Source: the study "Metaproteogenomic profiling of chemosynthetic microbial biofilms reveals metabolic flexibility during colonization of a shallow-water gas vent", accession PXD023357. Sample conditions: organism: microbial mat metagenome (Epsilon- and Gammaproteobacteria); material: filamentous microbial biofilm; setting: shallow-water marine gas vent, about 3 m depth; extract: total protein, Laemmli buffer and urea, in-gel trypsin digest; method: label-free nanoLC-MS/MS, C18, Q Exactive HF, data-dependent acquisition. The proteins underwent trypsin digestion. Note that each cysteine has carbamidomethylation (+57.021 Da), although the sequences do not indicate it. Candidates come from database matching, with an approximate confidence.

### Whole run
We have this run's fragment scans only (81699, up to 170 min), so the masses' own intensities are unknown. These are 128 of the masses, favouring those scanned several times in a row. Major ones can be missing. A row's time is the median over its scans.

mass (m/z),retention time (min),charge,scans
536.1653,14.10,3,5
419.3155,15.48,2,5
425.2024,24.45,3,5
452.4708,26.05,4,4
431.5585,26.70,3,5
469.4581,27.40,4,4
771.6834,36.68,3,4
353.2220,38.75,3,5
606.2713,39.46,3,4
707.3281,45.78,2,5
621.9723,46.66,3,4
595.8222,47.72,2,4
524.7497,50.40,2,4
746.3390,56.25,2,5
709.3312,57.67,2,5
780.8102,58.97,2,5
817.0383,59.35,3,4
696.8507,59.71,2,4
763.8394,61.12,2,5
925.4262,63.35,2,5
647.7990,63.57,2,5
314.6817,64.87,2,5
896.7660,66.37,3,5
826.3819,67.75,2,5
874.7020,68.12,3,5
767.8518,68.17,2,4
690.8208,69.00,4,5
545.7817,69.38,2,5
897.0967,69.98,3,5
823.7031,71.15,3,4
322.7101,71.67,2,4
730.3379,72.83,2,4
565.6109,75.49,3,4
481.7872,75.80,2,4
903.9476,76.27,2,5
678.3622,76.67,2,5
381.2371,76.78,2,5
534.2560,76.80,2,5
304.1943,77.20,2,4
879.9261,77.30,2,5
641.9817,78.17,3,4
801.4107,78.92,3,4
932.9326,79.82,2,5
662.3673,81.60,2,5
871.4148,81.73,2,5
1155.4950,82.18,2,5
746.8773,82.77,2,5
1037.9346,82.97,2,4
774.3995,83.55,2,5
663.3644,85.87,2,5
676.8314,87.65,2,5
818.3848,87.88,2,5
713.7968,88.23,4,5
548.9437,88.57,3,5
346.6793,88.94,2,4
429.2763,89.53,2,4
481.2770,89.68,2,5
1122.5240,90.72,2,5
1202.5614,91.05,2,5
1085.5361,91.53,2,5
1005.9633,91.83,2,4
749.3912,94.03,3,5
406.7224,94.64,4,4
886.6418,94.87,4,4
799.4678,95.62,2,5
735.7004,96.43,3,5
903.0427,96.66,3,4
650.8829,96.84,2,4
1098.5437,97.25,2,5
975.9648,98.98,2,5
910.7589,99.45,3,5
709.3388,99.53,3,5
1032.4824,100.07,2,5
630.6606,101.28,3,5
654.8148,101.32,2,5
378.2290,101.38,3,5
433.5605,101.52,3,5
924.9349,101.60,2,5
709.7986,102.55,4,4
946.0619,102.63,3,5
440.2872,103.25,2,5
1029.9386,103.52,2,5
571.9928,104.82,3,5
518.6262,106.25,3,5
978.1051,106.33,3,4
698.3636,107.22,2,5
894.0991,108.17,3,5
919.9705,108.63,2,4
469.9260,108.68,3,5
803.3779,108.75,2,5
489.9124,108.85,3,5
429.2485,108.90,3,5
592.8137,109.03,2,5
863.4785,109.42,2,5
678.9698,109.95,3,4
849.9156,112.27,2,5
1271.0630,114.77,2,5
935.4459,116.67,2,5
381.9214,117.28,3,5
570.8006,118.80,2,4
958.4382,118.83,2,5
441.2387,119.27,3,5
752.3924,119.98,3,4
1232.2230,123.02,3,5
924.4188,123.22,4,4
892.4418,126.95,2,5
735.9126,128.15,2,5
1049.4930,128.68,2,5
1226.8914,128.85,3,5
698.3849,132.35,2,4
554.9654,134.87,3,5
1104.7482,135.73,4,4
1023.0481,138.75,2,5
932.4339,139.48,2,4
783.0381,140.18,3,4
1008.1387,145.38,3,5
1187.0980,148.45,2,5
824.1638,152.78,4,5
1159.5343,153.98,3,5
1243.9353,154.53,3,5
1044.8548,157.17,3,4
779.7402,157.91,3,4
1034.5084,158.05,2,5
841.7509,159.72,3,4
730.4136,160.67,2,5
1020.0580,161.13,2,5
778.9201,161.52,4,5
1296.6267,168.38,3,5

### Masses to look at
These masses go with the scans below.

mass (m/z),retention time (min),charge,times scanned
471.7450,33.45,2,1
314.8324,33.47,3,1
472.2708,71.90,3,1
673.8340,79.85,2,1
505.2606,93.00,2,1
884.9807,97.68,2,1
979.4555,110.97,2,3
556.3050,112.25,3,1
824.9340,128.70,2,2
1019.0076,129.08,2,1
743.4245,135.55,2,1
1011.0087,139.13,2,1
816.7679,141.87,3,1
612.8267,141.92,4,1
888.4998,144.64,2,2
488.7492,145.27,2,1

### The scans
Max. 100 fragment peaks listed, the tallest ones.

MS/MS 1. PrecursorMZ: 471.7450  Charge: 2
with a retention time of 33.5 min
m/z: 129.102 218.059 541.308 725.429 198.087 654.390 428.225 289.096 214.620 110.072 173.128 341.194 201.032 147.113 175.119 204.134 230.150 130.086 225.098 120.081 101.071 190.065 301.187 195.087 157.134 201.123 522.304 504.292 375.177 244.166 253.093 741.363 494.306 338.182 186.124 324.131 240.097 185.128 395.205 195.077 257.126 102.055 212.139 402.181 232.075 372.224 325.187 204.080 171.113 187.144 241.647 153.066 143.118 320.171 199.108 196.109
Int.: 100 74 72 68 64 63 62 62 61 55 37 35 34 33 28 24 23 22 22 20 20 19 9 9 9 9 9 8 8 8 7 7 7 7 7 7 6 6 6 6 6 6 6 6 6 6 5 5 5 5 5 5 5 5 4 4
Top candidate: GCAIISHGK
Assignment confidence: 99%
Peak labels:
immonium H 110.072
y1-H2O 129.102
y1-NH3 130.086
y1 147.113
internal AI-CO 157.134
internal IS-CO 173.128
internal AI 185.128
y2-H2O 186.124
a2 190.065
internal HG 195.087
internal IS 201.123
internal CA-CO 204.080
y2 204.134
b2 218.059
internal SH 225.098
internal CA 232.075
b3 289.096
internal ISH-H2O 320.171
internal ISH 338.182
y3 341.194
internal ISHG 395.205
b4 402.181
y4 428.225
y5 541.308
y6 654.390
y7 725.429

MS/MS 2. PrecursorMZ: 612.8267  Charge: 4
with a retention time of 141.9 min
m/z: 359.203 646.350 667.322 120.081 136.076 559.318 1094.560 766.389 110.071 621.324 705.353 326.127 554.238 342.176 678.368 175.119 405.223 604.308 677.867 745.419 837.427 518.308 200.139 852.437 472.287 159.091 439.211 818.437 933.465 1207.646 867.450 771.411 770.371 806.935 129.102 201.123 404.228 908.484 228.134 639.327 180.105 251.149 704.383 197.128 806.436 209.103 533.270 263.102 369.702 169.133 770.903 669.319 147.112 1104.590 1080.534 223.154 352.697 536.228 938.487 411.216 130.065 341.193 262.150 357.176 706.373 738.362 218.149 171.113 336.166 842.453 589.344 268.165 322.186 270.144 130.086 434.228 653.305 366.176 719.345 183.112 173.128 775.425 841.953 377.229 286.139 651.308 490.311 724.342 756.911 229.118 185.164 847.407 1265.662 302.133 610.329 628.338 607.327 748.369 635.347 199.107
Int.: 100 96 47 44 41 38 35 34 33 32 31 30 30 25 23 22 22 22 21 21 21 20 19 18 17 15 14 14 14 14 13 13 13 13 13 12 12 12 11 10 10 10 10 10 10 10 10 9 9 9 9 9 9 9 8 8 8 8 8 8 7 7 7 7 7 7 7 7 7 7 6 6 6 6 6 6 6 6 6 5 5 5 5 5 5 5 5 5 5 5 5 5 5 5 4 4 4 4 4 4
Top candidate: MGHIDLVAPVAHIWYVSSLPSR
Assignment confidence: 99%
Peak labels:
immonium H 110.071
immonium Y 136.076
immonium W 159.091
internal PV-CO 169.133
internal VA 171.113
internal SL-CO 173.128
y1 175.119
y3²⁺ 180.105
internal SL-H2O 183.112
internal PV 197.128
internal SL 201.123
internal AH 209.103
internal HI-CO 223.154
y4-NH3²⁺ 228.134
internal ID 229.118
internal HI 251.149
y2 262.150
internal VAP 268.165
internal AHI 322.186
b3 326.127
y3-H2O 341.193
y3-NH3 342.176
y3 359.203
internal HID 366.176
internal PVAH 405.223
a4 411.216
b4 439.211
y4 472.287
internal PVAHI 518.308
b5-H2O 536.228
b5 554.238
y5 559.318
b12²⁺ 621.324
y6-H2O 628.338
a6 639.327
y6 646.350
b6 667.322
b13²⁺ 677.867
b13²⁺ isotope 678.368
internal PVAHIW 704.383
y7 745.419
b7 766.389
b14²⁺ 770.903
b14²⁺ isotope 771.411
y14²⁺ 806.436
y14²⁺ isotope 806.935
b8 837.427
y15²⁺ 841.953
y15²⁺ isotope 842.453
b15²⁺ 852.437
y8 908.484
y9 1094.560
b11 1104.590
y10 1207.646

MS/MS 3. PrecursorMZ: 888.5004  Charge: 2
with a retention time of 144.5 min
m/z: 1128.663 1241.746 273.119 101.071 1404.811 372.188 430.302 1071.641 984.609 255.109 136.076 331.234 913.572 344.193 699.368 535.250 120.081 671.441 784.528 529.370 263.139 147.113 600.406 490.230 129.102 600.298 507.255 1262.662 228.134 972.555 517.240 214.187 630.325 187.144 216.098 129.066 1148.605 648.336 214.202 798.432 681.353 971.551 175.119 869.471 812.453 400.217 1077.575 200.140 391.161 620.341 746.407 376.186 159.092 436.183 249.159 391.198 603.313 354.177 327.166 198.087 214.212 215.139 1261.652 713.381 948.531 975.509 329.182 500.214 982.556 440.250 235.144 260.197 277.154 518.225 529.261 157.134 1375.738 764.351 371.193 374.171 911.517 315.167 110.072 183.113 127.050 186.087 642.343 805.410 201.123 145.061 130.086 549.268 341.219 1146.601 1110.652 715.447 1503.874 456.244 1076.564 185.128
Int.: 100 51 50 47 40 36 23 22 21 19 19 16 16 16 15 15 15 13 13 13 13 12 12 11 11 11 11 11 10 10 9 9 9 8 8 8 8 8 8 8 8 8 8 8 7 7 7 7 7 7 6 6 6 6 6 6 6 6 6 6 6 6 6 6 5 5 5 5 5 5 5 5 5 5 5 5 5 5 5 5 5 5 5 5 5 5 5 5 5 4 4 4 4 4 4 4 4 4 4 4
Top candidate: GSQVYLGSAELAAVVALK
Assignment confidence: 99%
Peak labels:
immonium Q 101.071
b2-H2O 127.050
y1-H2O 129.102
y1-NH3 130.086
immonium Y 136.076
b2 145.061
y1 147.113
internal LA-CO 157.134
internal LA 185.128
internal SQ-H2O 198.087
internal QV-CO 200.140
internal SQ 216.098
internal QV 228.134
internal VY-CO 235.144
internal YL-CO 249.159
b3-H2O 255.109
y2 260.197
internal VY 263.139
b3 273.119
internal YL 277.154
internal SQV 315.167
internal LGSA 329.182
y3 331.234
internal AAVV 341.219
a4 344.193
b4-H2O 354.177
b4 372.188
internal QVY 391.198
y4 430.302
a5 507.255
b5-H2O 517.240
b5-NH3 518.225
y5 529.370
b5 535.250
y6 600.406
a6 620.341
b6-H2O 630.325
b6 648.336
y7 671.441
y8 784.528
y9 913.572
y10 984.609
y11 1071.641
y12-H2O 1110.652
y12 1128.663
y13 1241.746
y14 1404.811
y15 1503.874

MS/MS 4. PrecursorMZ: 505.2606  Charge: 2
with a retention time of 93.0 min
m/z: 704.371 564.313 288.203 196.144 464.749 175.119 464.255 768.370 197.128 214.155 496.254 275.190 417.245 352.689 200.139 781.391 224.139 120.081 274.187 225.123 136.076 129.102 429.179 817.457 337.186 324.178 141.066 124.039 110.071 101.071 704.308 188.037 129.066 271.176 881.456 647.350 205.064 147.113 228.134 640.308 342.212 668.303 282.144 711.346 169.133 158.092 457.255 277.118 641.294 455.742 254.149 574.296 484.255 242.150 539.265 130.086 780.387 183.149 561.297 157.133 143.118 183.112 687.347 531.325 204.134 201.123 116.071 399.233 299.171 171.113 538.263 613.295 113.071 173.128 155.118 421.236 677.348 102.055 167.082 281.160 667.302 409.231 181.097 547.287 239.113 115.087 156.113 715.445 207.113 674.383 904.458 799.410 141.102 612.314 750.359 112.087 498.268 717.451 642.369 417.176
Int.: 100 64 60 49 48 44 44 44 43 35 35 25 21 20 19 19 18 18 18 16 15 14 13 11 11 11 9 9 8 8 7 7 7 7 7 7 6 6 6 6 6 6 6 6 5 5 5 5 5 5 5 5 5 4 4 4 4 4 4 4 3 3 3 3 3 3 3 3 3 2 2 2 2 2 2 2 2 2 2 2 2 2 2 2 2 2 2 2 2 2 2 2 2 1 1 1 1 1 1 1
Top candidate: QLGM[+15.9949]FELR
Assignment confidence: 99%
Peak labels:
a1 101.071
immonium E 102.055
immonium R-NH3 112.087
immonium F 120.081
y1-NH3 158.092
y1 175.119
a2 214.155
b2-H2O 224.139
b2-NH3 225.123
b2 242.150
a3 271.176
b3-H2O 281.160
b3-NH3 282.144
y2 288.203
b3 299.171
y3-H2O 399.233
y3 417.245
b4-NH3 429.179
p-H2O²⁺ 496.254
y4-NH3 547.287
y4 564.313
y5-CH4SO 647.350
b6-H2O 704.308
y6-CH4SO 704.371
y5 711.346
y6-H2O 750.359
y6 768.370
y7-CH4SO 817.457
y7 881.456

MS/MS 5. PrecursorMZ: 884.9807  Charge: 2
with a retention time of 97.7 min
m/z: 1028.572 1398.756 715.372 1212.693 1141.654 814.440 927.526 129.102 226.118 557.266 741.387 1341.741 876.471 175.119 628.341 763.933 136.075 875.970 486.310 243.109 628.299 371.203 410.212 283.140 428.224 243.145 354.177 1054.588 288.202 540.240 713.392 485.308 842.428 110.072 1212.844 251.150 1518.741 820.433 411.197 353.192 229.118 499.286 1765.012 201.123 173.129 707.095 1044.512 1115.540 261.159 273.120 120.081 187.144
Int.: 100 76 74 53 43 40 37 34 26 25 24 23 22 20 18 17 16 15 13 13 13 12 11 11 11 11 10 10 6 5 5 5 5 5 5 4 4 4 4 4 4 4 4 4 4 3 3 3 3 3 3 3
Top candidate: AGNKGEAITLVSPNELR
Assignment confidence: 99%
Peak labels:
y1 175.119
b3 243.109
internal NK 243.145
y2 288.202
b4-H2O 353.192
b4-NH3 354.177
b4 371.203
b5-H2O 410.212
b5-NH3 411.197
b5 428.224
b6-NH3 540.240
b6 557.266
b7 628.299
y5 628.341
a8 713.392
y6 715.372
b8 741.387
y14²⁺ 763.933
y7 814.440
b9 842.428
p-H2O²⁺ 875.970
p-NH3²⁺ 876.471
y8 927.526
y9 1028.572
b11 1054.588
y10 1141.654
y11 1212.693
y12 1341.741
y13 1398.756

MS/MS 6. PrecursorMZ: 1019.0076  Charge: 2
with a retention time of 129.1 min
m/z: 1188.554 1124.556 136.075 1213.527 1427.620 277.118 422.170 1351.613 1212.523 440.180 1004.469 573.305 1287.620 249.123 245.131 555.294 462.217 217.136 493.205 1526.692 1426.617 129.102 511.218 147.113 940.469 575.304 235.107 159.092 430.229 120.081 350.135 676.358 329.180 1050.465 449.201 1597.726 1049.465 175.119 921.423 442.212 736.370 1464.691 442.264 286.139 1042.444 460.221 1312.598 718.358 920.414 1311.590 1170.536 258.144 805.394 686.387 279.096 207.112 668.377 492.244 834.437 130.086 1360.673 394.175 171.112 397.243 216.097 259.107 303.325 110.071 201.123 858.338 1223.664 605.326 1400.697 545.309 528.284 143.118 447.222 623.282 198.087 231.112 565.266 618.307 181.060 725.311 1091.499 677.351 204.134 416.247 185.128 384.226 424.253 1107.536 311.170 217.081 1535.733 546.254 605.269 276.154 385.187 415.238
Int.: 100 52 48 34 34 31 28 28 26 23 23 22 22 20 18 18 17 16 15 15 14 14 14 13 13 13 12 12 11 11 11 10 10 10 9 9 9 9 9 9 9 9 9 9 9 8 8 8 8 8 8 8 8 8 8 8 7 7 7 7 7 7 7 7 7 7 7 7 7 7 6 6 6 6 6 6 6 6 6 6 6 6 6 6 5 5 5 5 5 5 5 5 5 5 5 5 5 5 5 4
Top candidate: MLIGSALYPSPANM[+15.9949]EDAIK
Assignment confidence: 99%
Peak labels:
y1-H2O 129.102
y1-NH3 130.086
immonium Y 136.075
y1 147.113
internal GSA-H2O 198.087
internal GSA 216.097
a2 217.136
b2 245.131
internal IGS 258.144
internal IGSA 329.180
b4 415.238
a6 545.309
y10²⁺ 546.254
b6-H2O 555.294
b6 573.305
y5 575.304
b7-H2O 668.377
b7 686.387
y9-CH4SO 940.469
y9 1004.469
y10 1091.499
y11-CH4SO 1124.556
y11-H2O 1170.536
y11 1188.554
y12-CH4SO 1287.620
y12 1351.613
y13-CH4SO 1400.697
y13 1464.691
y14 1535.733

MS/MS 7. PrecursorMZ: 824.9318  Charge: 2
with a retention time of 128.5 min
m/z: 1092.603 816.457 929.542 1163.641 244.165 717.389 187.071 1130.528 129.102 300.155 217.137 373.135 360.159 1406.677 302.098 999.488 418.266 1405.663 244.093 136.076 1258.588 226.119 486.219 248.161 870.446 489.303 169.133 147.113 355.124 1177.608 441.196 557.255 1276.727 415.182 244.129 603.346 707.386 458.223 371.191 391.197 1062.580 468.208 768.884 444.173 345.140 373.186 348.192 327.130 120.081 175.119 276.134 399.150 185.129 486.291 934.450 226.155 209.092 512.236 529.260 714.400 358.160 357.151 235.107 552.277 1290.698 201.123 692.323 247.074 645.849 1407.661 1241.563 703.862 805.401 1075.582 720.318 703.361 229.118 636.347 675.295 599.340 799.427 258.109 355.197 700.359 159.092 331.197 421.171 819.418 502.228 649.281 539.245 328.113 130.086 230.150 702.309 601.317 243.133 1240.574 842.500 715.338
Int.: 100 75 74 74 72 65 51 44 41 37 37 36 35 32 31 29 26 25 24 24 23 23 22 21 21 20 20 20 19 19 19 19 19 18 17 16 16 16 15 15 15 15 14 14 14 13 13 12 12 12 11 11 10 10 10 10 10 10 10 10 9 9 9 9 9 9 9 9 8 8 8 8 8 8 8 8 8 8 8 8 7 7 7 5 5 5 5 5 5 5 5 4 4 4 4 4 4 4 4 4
Top candidate: ADGELAYLVNNAGITK
Assignment confidence: 99%
Peak labels:
y1-H2O 129.102
y1-NH3 130.086
immonium Y 136.076
y1 147.113
internal LA 185.129
b2 187.071
y2-H2O 230.150
internal AY 235.107
internal EL 243.133
b3 244.093
y2 248.161
internal GEL 300.155
internal DGE 302.098
a4 345.140
internal LAY 348.192
b4-H2O 355.124
internal NNAG 357.151
internal GELA 371.191
b4 373.135
internal DGEL 415.182
y4 418.266
a5 458.223
b5-H2O 468.208
b5 486.219
y5 489.303
a6 529.260
b6-H2O 539.245
b6 557.255
y6 603.346
a7 692.323
y7-NH3 700.359
b7-H2O 702.309
y7 717.389
b7 720.318
y8-NH3 799.427
y8 816.457
y9 929.542
y10-NH3 1075.582
y10 1092.603
y11 1163.641
y12 1276.727

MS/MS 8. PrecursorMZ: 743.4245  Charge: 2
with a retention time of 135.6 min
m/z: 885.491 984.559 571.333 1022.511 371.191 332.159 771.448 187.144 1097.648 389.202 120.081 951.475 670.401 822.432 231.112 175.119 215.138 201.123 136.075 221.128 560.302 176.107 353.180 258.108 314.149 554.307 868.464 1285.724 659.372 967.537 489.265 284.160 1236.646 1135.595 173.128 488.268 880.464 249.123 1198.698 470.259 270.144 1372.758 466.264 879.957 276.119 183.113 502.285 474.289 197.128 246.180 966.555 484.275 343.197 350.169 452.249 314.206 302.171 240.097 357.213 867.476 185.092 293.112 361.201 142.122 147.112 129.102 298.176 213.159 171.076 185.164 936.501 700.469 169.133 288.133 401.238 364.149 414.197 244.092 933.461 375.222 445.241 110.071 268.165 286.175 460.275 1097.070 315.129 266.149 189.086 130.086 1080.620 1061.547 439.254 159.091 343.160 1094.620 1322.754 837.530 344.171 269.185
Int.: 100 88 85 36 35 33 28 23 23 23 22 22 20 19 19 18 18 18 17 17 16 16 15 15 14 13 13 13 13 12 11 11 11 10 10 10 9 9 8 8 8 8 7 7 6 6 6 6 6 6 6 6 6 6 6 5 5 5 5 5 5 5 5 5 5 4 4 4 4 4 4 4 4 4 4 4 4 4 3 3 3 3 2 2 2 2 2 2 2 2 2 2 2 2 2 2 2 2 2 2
Top candidate: ISSTLVNTVPLWR
Assignment confidence: 99%
Peak labels:
immonium W 159.091
internal VP-CO 169.133
internal ST-H2O 171.076
a2 173.128
y1 175.119
b2-H2O 183.113
internal LV-CO 185.164
internal TL-CO 187.144
internal ST 189.086
internal VP 197.128
b2 201.123
internal LV 213.159
internal TL 215.138
internal SST-H2O 258.108
b3-H2O 270.144
internal SST 276.119
internal STL-H2O 284.160
internal TVP 298.176
internal STL 302.171
internal TLV 314.206
y2-NH3 344.171
y2 361.201
b4-H2O 371.191
b4 389.202
internal STLV 401.238
a5 474.289
b5-H2O 484.275
b5 502.285
y4-NH3 554.307
y4 571.333
y5 670.401
y6 771.448
y7-H2O 867.476
y7-NH3 868.464
y7 885.491
y8-H2O 966.555
y8-NH3 967.537
y8 984.559
y9-NH3 1080.620
y9 1097.648
y10 1198.698
y11 1285.724
y12 1372.758

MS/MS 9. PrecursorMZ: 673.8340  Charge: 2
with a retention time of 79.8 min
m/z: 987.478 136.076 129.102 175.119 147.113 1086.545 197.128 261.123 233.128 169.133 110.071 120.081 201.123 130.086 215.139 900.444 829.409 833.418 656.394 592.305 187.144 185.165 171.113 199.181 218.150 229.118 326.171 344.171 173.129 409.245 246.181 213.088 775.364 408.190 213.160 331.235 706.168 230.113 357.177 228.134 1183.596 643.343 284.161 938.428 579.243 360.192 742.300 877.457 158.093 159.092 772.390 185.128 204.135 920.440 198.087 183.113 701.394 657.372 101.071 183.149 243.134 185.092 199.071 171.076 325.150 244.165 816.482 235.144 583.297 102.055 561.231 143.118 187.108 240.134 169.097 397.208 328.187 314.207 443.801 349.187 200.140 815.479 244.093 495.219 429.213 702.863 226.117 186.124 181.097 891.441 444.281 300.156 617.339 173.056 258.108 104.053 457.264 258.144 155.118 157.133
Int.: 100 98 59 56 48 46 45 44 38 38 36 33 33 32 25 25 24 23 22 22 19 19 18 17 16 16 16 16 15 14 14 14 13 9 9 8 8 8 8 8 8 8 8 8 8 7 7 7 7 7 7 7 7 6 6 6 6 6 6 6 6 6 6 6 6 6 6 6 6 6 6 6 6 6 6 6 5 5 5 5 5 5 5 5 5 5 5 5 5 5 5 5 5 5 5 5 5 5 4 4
Top candidate: YPVSAGEAYYVK
Assignment confidence: 99%
Peak labels:
immonium E 102.055
y1-H2O 129.102
y1-NH3 130.086
immonium Y 136.076
y1 147.113
a2 233.128
internal VSA-H2O 240.134
y2 246.181
internal AGE 258.108
internal VSA 258.144
b2 261.123
internal PVS 284.161
b3 360.192
y3 409.245
b4-H2O 429.213
y11-H2O²⁺ 583.297
y11²⁺ 592.305
y5 643.343
y6 772.390
b8 775.364
y7 829.409
y8 900.444
b9 938.428
y9 987.478
y10 1086.545
y11 1183.596

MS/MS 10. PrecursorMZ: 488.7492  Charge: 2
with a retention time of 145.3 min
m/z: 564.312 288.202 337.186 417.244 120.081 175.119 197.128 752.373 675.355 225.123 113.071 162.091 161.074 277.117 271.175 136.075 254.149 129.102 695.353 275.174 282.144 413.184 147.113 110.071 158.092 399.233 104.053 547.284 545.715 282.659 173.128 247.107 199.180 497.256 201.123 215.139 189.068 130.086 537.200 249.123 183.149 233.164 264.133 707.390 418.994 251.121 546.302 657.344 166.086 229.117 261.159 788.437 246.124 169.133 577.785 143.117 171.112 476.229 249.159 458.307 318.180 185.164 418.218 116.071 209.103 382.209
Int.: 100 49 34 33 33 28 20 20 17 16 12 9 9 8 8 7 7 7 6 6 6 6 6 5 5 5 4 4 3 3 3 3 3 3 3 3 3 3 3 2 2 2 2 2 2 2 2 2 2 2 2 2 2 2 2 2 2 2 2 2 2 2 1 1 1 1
Against scan 4, the neutral mass is about 33.02 Da lighter. Shared peaks include that scan's y1, y2, y3 and y4.
Top candidate: [-17.0265]-QLGMFELR
Assignment confidence: 99%
Peak labels:
immonium M 104.053
immonium F 120.081
internal LG-CO 143.117
y1-NH3 158.092
internal GM-CO 161.074
internal LG 171.112
y1 175.119
internal GM 189.068
a2 197.128
b2 225.123
internal FE-CO 249.123
a3 254.149
b3-H2O 264.133
y2-NH3 271.175
internal FE 277.117
b3 282.144
y4²⁺ 282.659
y2 288.202
y3-H2O 399.233
b4 413.184
y3 417.244
y4-H2O 546.302
y4-NH3 547.284
y4 564.312
y5 695.353
y6 752.373

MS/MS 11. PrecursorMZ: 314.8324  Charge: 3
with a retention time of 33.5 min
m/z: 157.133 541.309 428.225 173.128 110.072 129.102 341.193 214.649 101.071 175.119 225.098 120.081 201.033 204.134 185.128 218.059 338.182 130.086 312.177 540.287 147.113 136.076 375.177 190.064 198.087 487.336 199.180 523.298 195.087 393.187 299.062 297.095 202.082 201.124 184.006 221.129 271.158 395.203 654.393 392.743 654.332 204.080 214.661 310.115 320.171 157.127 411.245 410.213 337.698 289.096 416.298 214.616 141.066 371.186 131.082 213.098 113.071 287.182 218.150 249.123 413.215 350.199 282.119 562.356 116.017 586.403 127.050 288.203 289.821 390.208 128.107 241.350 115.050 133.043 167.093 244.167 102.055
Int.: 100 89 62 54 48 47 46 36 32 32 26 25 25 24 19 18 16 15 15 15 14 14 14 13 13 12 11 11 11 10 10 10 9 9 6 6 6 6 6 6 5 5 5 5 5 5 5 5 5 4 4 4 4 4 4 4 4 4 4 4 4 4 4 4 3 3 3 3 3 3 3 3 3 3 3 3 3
Same neutral mass as scan 1, in a different charge state and at about the same time. Shared peaks include scan 1's b2, b3, y1, y2, y3, y4, y5 and y6.
Top candidate: GCAIISHGK
Assignment confidence: 99%
Peak labels:
immonium H 110.072
y1-H2O 129.102
y1-NH3 130.086
immonium C(cam) 133.043
y1 147.113
a2 190.064
y2 204.134
y4²⁺ 214.616
b2 218.059
y5²⁺ 271.158
internal SHG 282.119
b3 289.096
internal ISH-H2O 320.171
internal ISH 338.182
y3 341.193
internal ISHG 395.203
y4-H2O 410.213
y4 428.225
y5-H2O 523.298
y5 541.309
y6 654.393

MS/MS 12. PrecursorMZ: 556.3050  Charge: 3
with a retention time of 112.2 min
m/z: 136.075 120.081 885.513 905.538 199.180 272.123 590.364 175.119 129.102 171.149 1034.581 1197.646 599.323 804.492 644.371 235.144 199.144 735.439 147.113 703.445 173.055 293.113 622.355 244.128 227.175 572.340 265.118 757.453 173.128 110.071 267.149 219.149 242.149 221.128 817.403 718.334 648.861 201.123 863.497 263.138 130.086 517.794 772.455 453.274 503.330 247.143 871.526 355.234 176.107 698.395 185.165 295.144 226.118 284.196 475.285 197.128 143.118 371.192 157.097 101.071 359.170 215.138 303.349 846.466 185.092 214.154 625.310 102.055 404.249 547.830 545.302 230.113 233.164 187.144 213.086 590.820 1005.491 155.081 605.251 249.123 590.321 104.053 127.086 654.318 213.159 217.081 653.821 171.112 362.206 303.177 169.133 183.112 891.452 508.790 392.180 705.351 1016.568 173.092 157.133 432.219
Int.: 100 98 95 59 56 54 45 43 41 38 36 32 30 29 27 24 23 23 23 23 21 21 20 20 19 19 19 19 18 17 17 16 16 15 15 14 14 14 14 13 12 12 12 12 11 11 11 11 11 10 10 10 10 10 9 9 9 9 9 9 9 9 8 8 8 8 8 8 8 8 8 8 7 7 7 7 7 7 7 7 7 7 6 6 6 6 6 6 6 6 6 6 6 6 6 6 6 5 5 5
Top candidate: DGVVVYT[+27.9949]TTISSLKR
Assignment confidence: 90%
Peak labels:
immonium Y 136.075
b2 173.055
y1 175.119
a3 244.128
b3 272.123
internal GVVV 355.234
internal VVY 362.206
b4 371.192
internal VYT[+27.9949] 392.180
y8²⁺ 453.274
y4 503.330
y9-H2O²⁺ 508.790
y9²⁺ 517.794
y10-H2O²⁺ 590.321
y5 590.364
y10-H2O²⁺ isotope 590.820
y10²⁺ 599.323
y11²⁺ 648.861
y12²⁺ 698.395
y6 703.445
y7 804.492
y8 905.538
y9-H2O 1016.568
y9 1034.581
y10 1197.646

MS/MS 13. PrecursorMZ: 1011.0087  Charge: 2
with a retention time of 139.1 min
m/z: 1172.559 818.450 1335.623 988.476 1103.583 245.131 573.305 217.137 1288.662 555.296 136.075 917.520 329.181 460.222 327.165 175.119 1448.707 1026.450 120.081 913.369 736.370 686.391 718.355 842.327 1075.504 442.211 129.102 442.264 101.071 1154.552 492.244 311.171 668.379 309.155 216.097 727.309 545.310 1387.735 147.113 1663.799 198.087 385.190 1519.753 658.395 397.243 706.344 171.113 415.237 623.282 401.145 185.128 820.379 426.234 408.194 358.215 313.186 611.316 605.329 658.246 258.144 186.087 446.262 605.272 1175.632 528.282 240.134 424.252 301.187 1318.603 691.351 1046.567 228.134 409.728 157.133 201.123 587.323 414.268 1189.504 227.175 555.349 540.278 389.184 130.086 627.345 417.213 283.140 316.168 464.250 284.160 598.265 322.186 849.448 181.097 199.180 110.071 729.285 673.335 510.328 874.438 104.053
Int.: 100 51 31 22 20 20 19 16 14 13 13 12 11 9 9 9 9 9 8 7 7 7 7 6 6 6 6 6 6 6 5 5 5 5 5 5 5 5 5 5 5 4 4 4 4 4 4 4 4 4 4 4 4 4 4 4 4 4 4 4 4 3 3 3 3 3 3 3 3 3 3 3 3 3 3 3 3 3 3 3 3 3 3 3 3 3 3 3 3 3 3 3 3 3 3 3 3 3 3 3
Relative to scan 6, this peptide measures about 16.00 Da lighter. The peaks in common include that scan's b2, b4, b6, b7 and y1. Moved by the same mass: scan 6's y9 to 988.476, y10 to 1075.504, y11 to 1172.559, y12 to 1335.623, y13 to 1448.707.
Top candidate: MLIGSALYPSPANMEDAIK
Assignment confidence: 99%
Peak labels:
immonium M 104.053
y1-H2O 129.102
y1-NH3 130.086
immonium Y 136.075
y1 147.113
internal AL-CO 157.133
internal IG 171.113
internal AL 185.128
internal AN 186.087
internal GSA-H2O 198.087
internal LI-CO 199.180
internal GSA 216.097
a2 217.137
internal LI 227.175
internal IGS-H2O 240.134
b2 245.131
internal IGS 258.144
internal PAN 283.140
internal IGSA 329.181
b3 358.215
b4 415.237
y4 446.262
a6 545.310
b6-H2O 555.296
b6 573.305
internal PSPANM 598.265
internal PANMED 658.246
a7 658.395
b7-H2O 668.379
b7 686.391
y6 706.344
y7 820.379
b8 849.448
y9 988.476
y10 1075.504
y11-H2O 1154.552
y11 1172.559
y12-NH3 1318.603
y12 1335.623
y13 1448.707
y14 1519.753
y16 1663.799

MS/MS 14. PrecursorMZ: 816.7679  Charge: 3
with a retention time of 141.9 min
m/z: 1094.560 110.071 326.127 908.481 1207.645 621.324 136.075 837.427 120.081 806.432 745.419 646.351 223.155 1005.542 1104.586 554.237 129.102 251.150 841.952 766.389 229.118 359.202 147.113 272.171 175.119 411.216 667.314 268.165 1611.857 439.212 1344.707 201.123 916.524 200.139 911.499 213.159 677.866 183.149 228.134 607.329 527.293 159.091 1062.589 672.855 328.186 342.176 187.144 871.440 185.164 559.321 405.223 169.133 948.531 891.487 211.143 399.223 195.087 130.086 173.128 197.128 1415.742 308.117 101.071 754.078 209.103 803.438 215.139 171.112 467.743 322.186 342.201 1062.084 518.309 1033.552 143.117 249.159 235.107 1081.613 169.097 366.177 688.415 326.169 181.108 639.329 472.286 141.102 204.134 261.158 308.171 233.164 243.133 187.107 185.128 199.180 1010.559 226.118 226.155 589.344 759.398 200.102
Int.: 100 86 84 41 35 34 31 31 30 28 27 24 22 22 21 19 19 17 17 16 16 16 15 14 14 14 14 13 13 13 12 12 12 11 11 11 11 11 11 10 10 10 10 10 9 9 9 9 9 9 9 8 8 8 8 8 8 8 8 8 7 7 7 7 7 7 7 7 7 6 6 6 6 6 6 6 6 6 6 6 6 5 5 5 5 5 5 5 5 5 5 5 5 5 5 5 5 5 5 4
Same neutral mass as scan 2, at another charge and at about the same time. The peaks in common include that scan's y5, y6, y7, y8, y9, y10, y14²⁺ and y15²⁺.
Top candidate: MGHIDLVAPVAHIWYVSSLPSR
Assignment confidence: 99%
Peak labels:
immonium H 110.071
immonium Y 136.075
internal AP-CO 141.102
internal VA-CO 143.117
immonium W 159.091
internal AP 169.097
internal PV-CO 169.133
internal VA 171.112
internal SL-CO 173.128
y1 175.119
internal AH-CO 181.108
internal LP-CO 183.149
internal LV-CO 185.164
internal VS 187.107
internal GH 195.087
internal PV 197.128
internal SL 201.123
internal AH 209.103
internal LP 211.143
internal LV 213.159
internal HI-CO 223.155
y4-NH3²⁺ 228.134
internal ID 229.118
internal HI 251.150
internal VAP 268.165
b3-H2O 308.117
internal GHI 308.171
internal AHI 322.186
b3 326.127
internal DLV 328.186
y3-NH3 342.176
internal IDL 342.201
y3 359.202
internal HID 366.177
internal DLVA 399.223
internal PVAH 405.223
a4 411.216
b4 439.212
b9²⁺ 467.743
y4 472.286
internal PVAHI 518.309
b5 554.237
y5 559.321
b12²⁺ 621.324
y6 646.351
y11²⁺ 672.855
b13²⁺ 677.866
y7 745.419
y20³⁺ 754.078
b7 766.389
y14²⁺ 806.432
b8 837.427
y15²⁺ 841.952
y16²⁺ 891.487
y8 908.481
y18²⁺ 1005.542
b10 1033.552
y19²⁺ 1062.084
y19²⁺ isotope 1062.589
y9 1094.560
b11 1104.586
y10 1207.645
y11 1344.707
y12 1415.742
y14 1611.857

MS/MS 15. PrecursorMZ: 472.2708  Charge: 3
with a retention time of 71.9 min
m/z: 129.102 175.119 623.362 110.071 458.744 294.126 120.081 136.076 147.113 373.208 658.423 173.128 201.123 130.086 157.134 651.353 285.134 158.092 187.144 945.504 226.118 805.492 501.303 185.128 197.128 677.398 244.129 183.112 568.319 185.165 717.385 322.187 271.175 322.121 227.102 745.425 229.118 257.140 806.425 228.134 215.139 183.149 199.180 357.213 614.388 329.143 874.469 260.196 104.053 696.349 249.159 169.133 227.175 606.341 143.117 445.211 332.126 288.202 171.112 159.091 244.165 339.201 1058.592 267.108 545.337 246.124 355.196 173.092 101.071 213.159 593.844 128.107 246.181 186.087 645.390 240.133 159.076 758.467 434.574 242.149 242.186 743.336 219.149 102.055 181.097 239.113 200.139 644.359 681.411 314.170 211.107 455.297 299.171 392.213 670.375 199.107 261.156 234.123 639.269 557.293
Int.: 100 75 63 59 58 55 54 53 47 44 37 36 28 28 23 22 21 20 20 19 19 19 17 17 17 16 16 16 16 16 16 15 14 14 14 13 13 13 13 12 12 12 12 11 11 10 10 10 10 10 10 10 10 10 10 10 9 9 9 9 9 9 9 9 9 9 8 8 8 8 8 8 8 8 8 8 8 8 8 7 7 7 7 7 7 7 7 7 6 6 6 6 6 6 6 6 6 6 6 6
Top candidate: IDKLAEMVK[+14.0157]PEK
Assignment confidence: 35%
Other candidates: something unlisted [65%]
Peak labels:
immonium E 102.055
immonium M 104.053
y1-H2O 129.102
y1-NH3 130.086
y1 147.113
a2 201.123
b2-H2O 211.107
b2 229.118
y4-H2O²⁺ 249.159
internal LAE 314.170
internal AEM 332.126
b3-H2O 339.201
y3-H2O 355.196
b3 357.213
y3 373.208
y11³⁺ 434.574
internal LAEM 445.211
y10²⁺ 593.844
y5 614.388
y11²⁺ 651.353
b6 670.375
y6 745.425
y7 874.469
y8 945.504
y9 1058.592

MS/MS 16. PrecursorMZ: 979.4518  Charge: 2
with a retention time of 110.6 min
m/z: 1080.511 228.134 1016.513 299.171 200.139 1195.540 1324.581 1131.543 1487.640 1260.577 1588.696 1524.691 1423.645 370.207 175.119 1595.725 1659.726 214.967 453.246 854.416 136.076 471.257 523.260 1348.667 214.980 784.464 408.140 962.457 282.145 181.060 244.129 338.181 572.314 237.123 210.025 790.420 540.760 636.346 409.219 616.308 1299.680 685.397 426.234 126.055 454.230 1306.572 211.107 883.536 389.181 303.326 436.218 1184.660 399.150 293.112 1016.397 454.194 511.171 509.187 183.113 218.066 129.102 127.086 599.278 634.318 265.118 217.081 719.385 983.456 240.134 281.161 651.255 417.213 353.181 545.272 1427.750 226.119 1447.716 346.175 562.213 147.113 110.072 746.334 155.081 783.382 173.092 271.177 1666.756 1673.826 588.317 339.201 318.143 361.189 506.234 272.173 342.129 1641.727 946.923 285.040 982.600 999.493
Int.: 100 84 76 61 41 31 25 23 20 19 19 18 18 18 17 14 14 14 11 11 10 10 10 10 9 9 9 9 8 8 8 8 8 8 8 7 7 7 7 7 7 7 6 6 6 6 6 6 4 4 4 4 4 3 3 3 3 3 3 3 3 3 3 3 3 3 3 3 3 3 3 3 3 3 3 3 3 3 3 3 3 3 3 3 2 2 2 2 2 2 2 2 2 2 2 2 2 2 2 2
Top candidate: GPEDMEDSDVVVITAGAPR
Assignment confidence: 85%
Other candidates: something unlisted [15%]
Peak labels:
a2 127.086
b2 155.081
y1 175.119
y2 272.173
b4 399.150
y6 572.314
y7 685.397
y8 784.464
y9 883.536
y10 982.600
y12 1184.660
y13 1299.680
b14 1487.640

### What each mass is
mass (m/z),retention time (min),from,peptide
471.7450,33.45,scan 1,GCAIISHGK
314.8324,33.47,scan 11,GCAIISHGK
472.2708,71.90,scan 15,IDKLAEMVK[+14.0157]PEK (only a guess)
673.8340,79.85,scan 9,YPVSAGEAYYVK
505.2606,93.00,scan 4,QLGM[+15.9949]FELR
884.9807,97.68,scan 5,AGNKGEAITLVSPNELR
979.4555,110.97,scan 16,GPEDMEDSDVVVITAGAPR
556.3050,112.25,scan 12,DGVVVYT[+27.9949]TTISSLKR
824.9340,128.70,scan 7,ADGELAYLVNNAGITK
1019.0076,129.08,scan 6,MLIGSALYPSPANM[+15.9949]EDAIK
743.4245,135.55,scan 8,ISSTLVNTVPLWR
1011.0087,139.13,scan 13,MLIGSALYPSPANMEDAIK
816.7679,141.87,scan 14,MGHIDLVAPVAHIWYVSSLPSR
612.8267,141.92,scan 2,MGHIDLVAPVAHIWYVSSLPSR
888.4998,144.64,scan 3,GSQVYLGSAELAAVVALK
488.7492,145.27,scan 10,[-17.0265]-QLGMFELR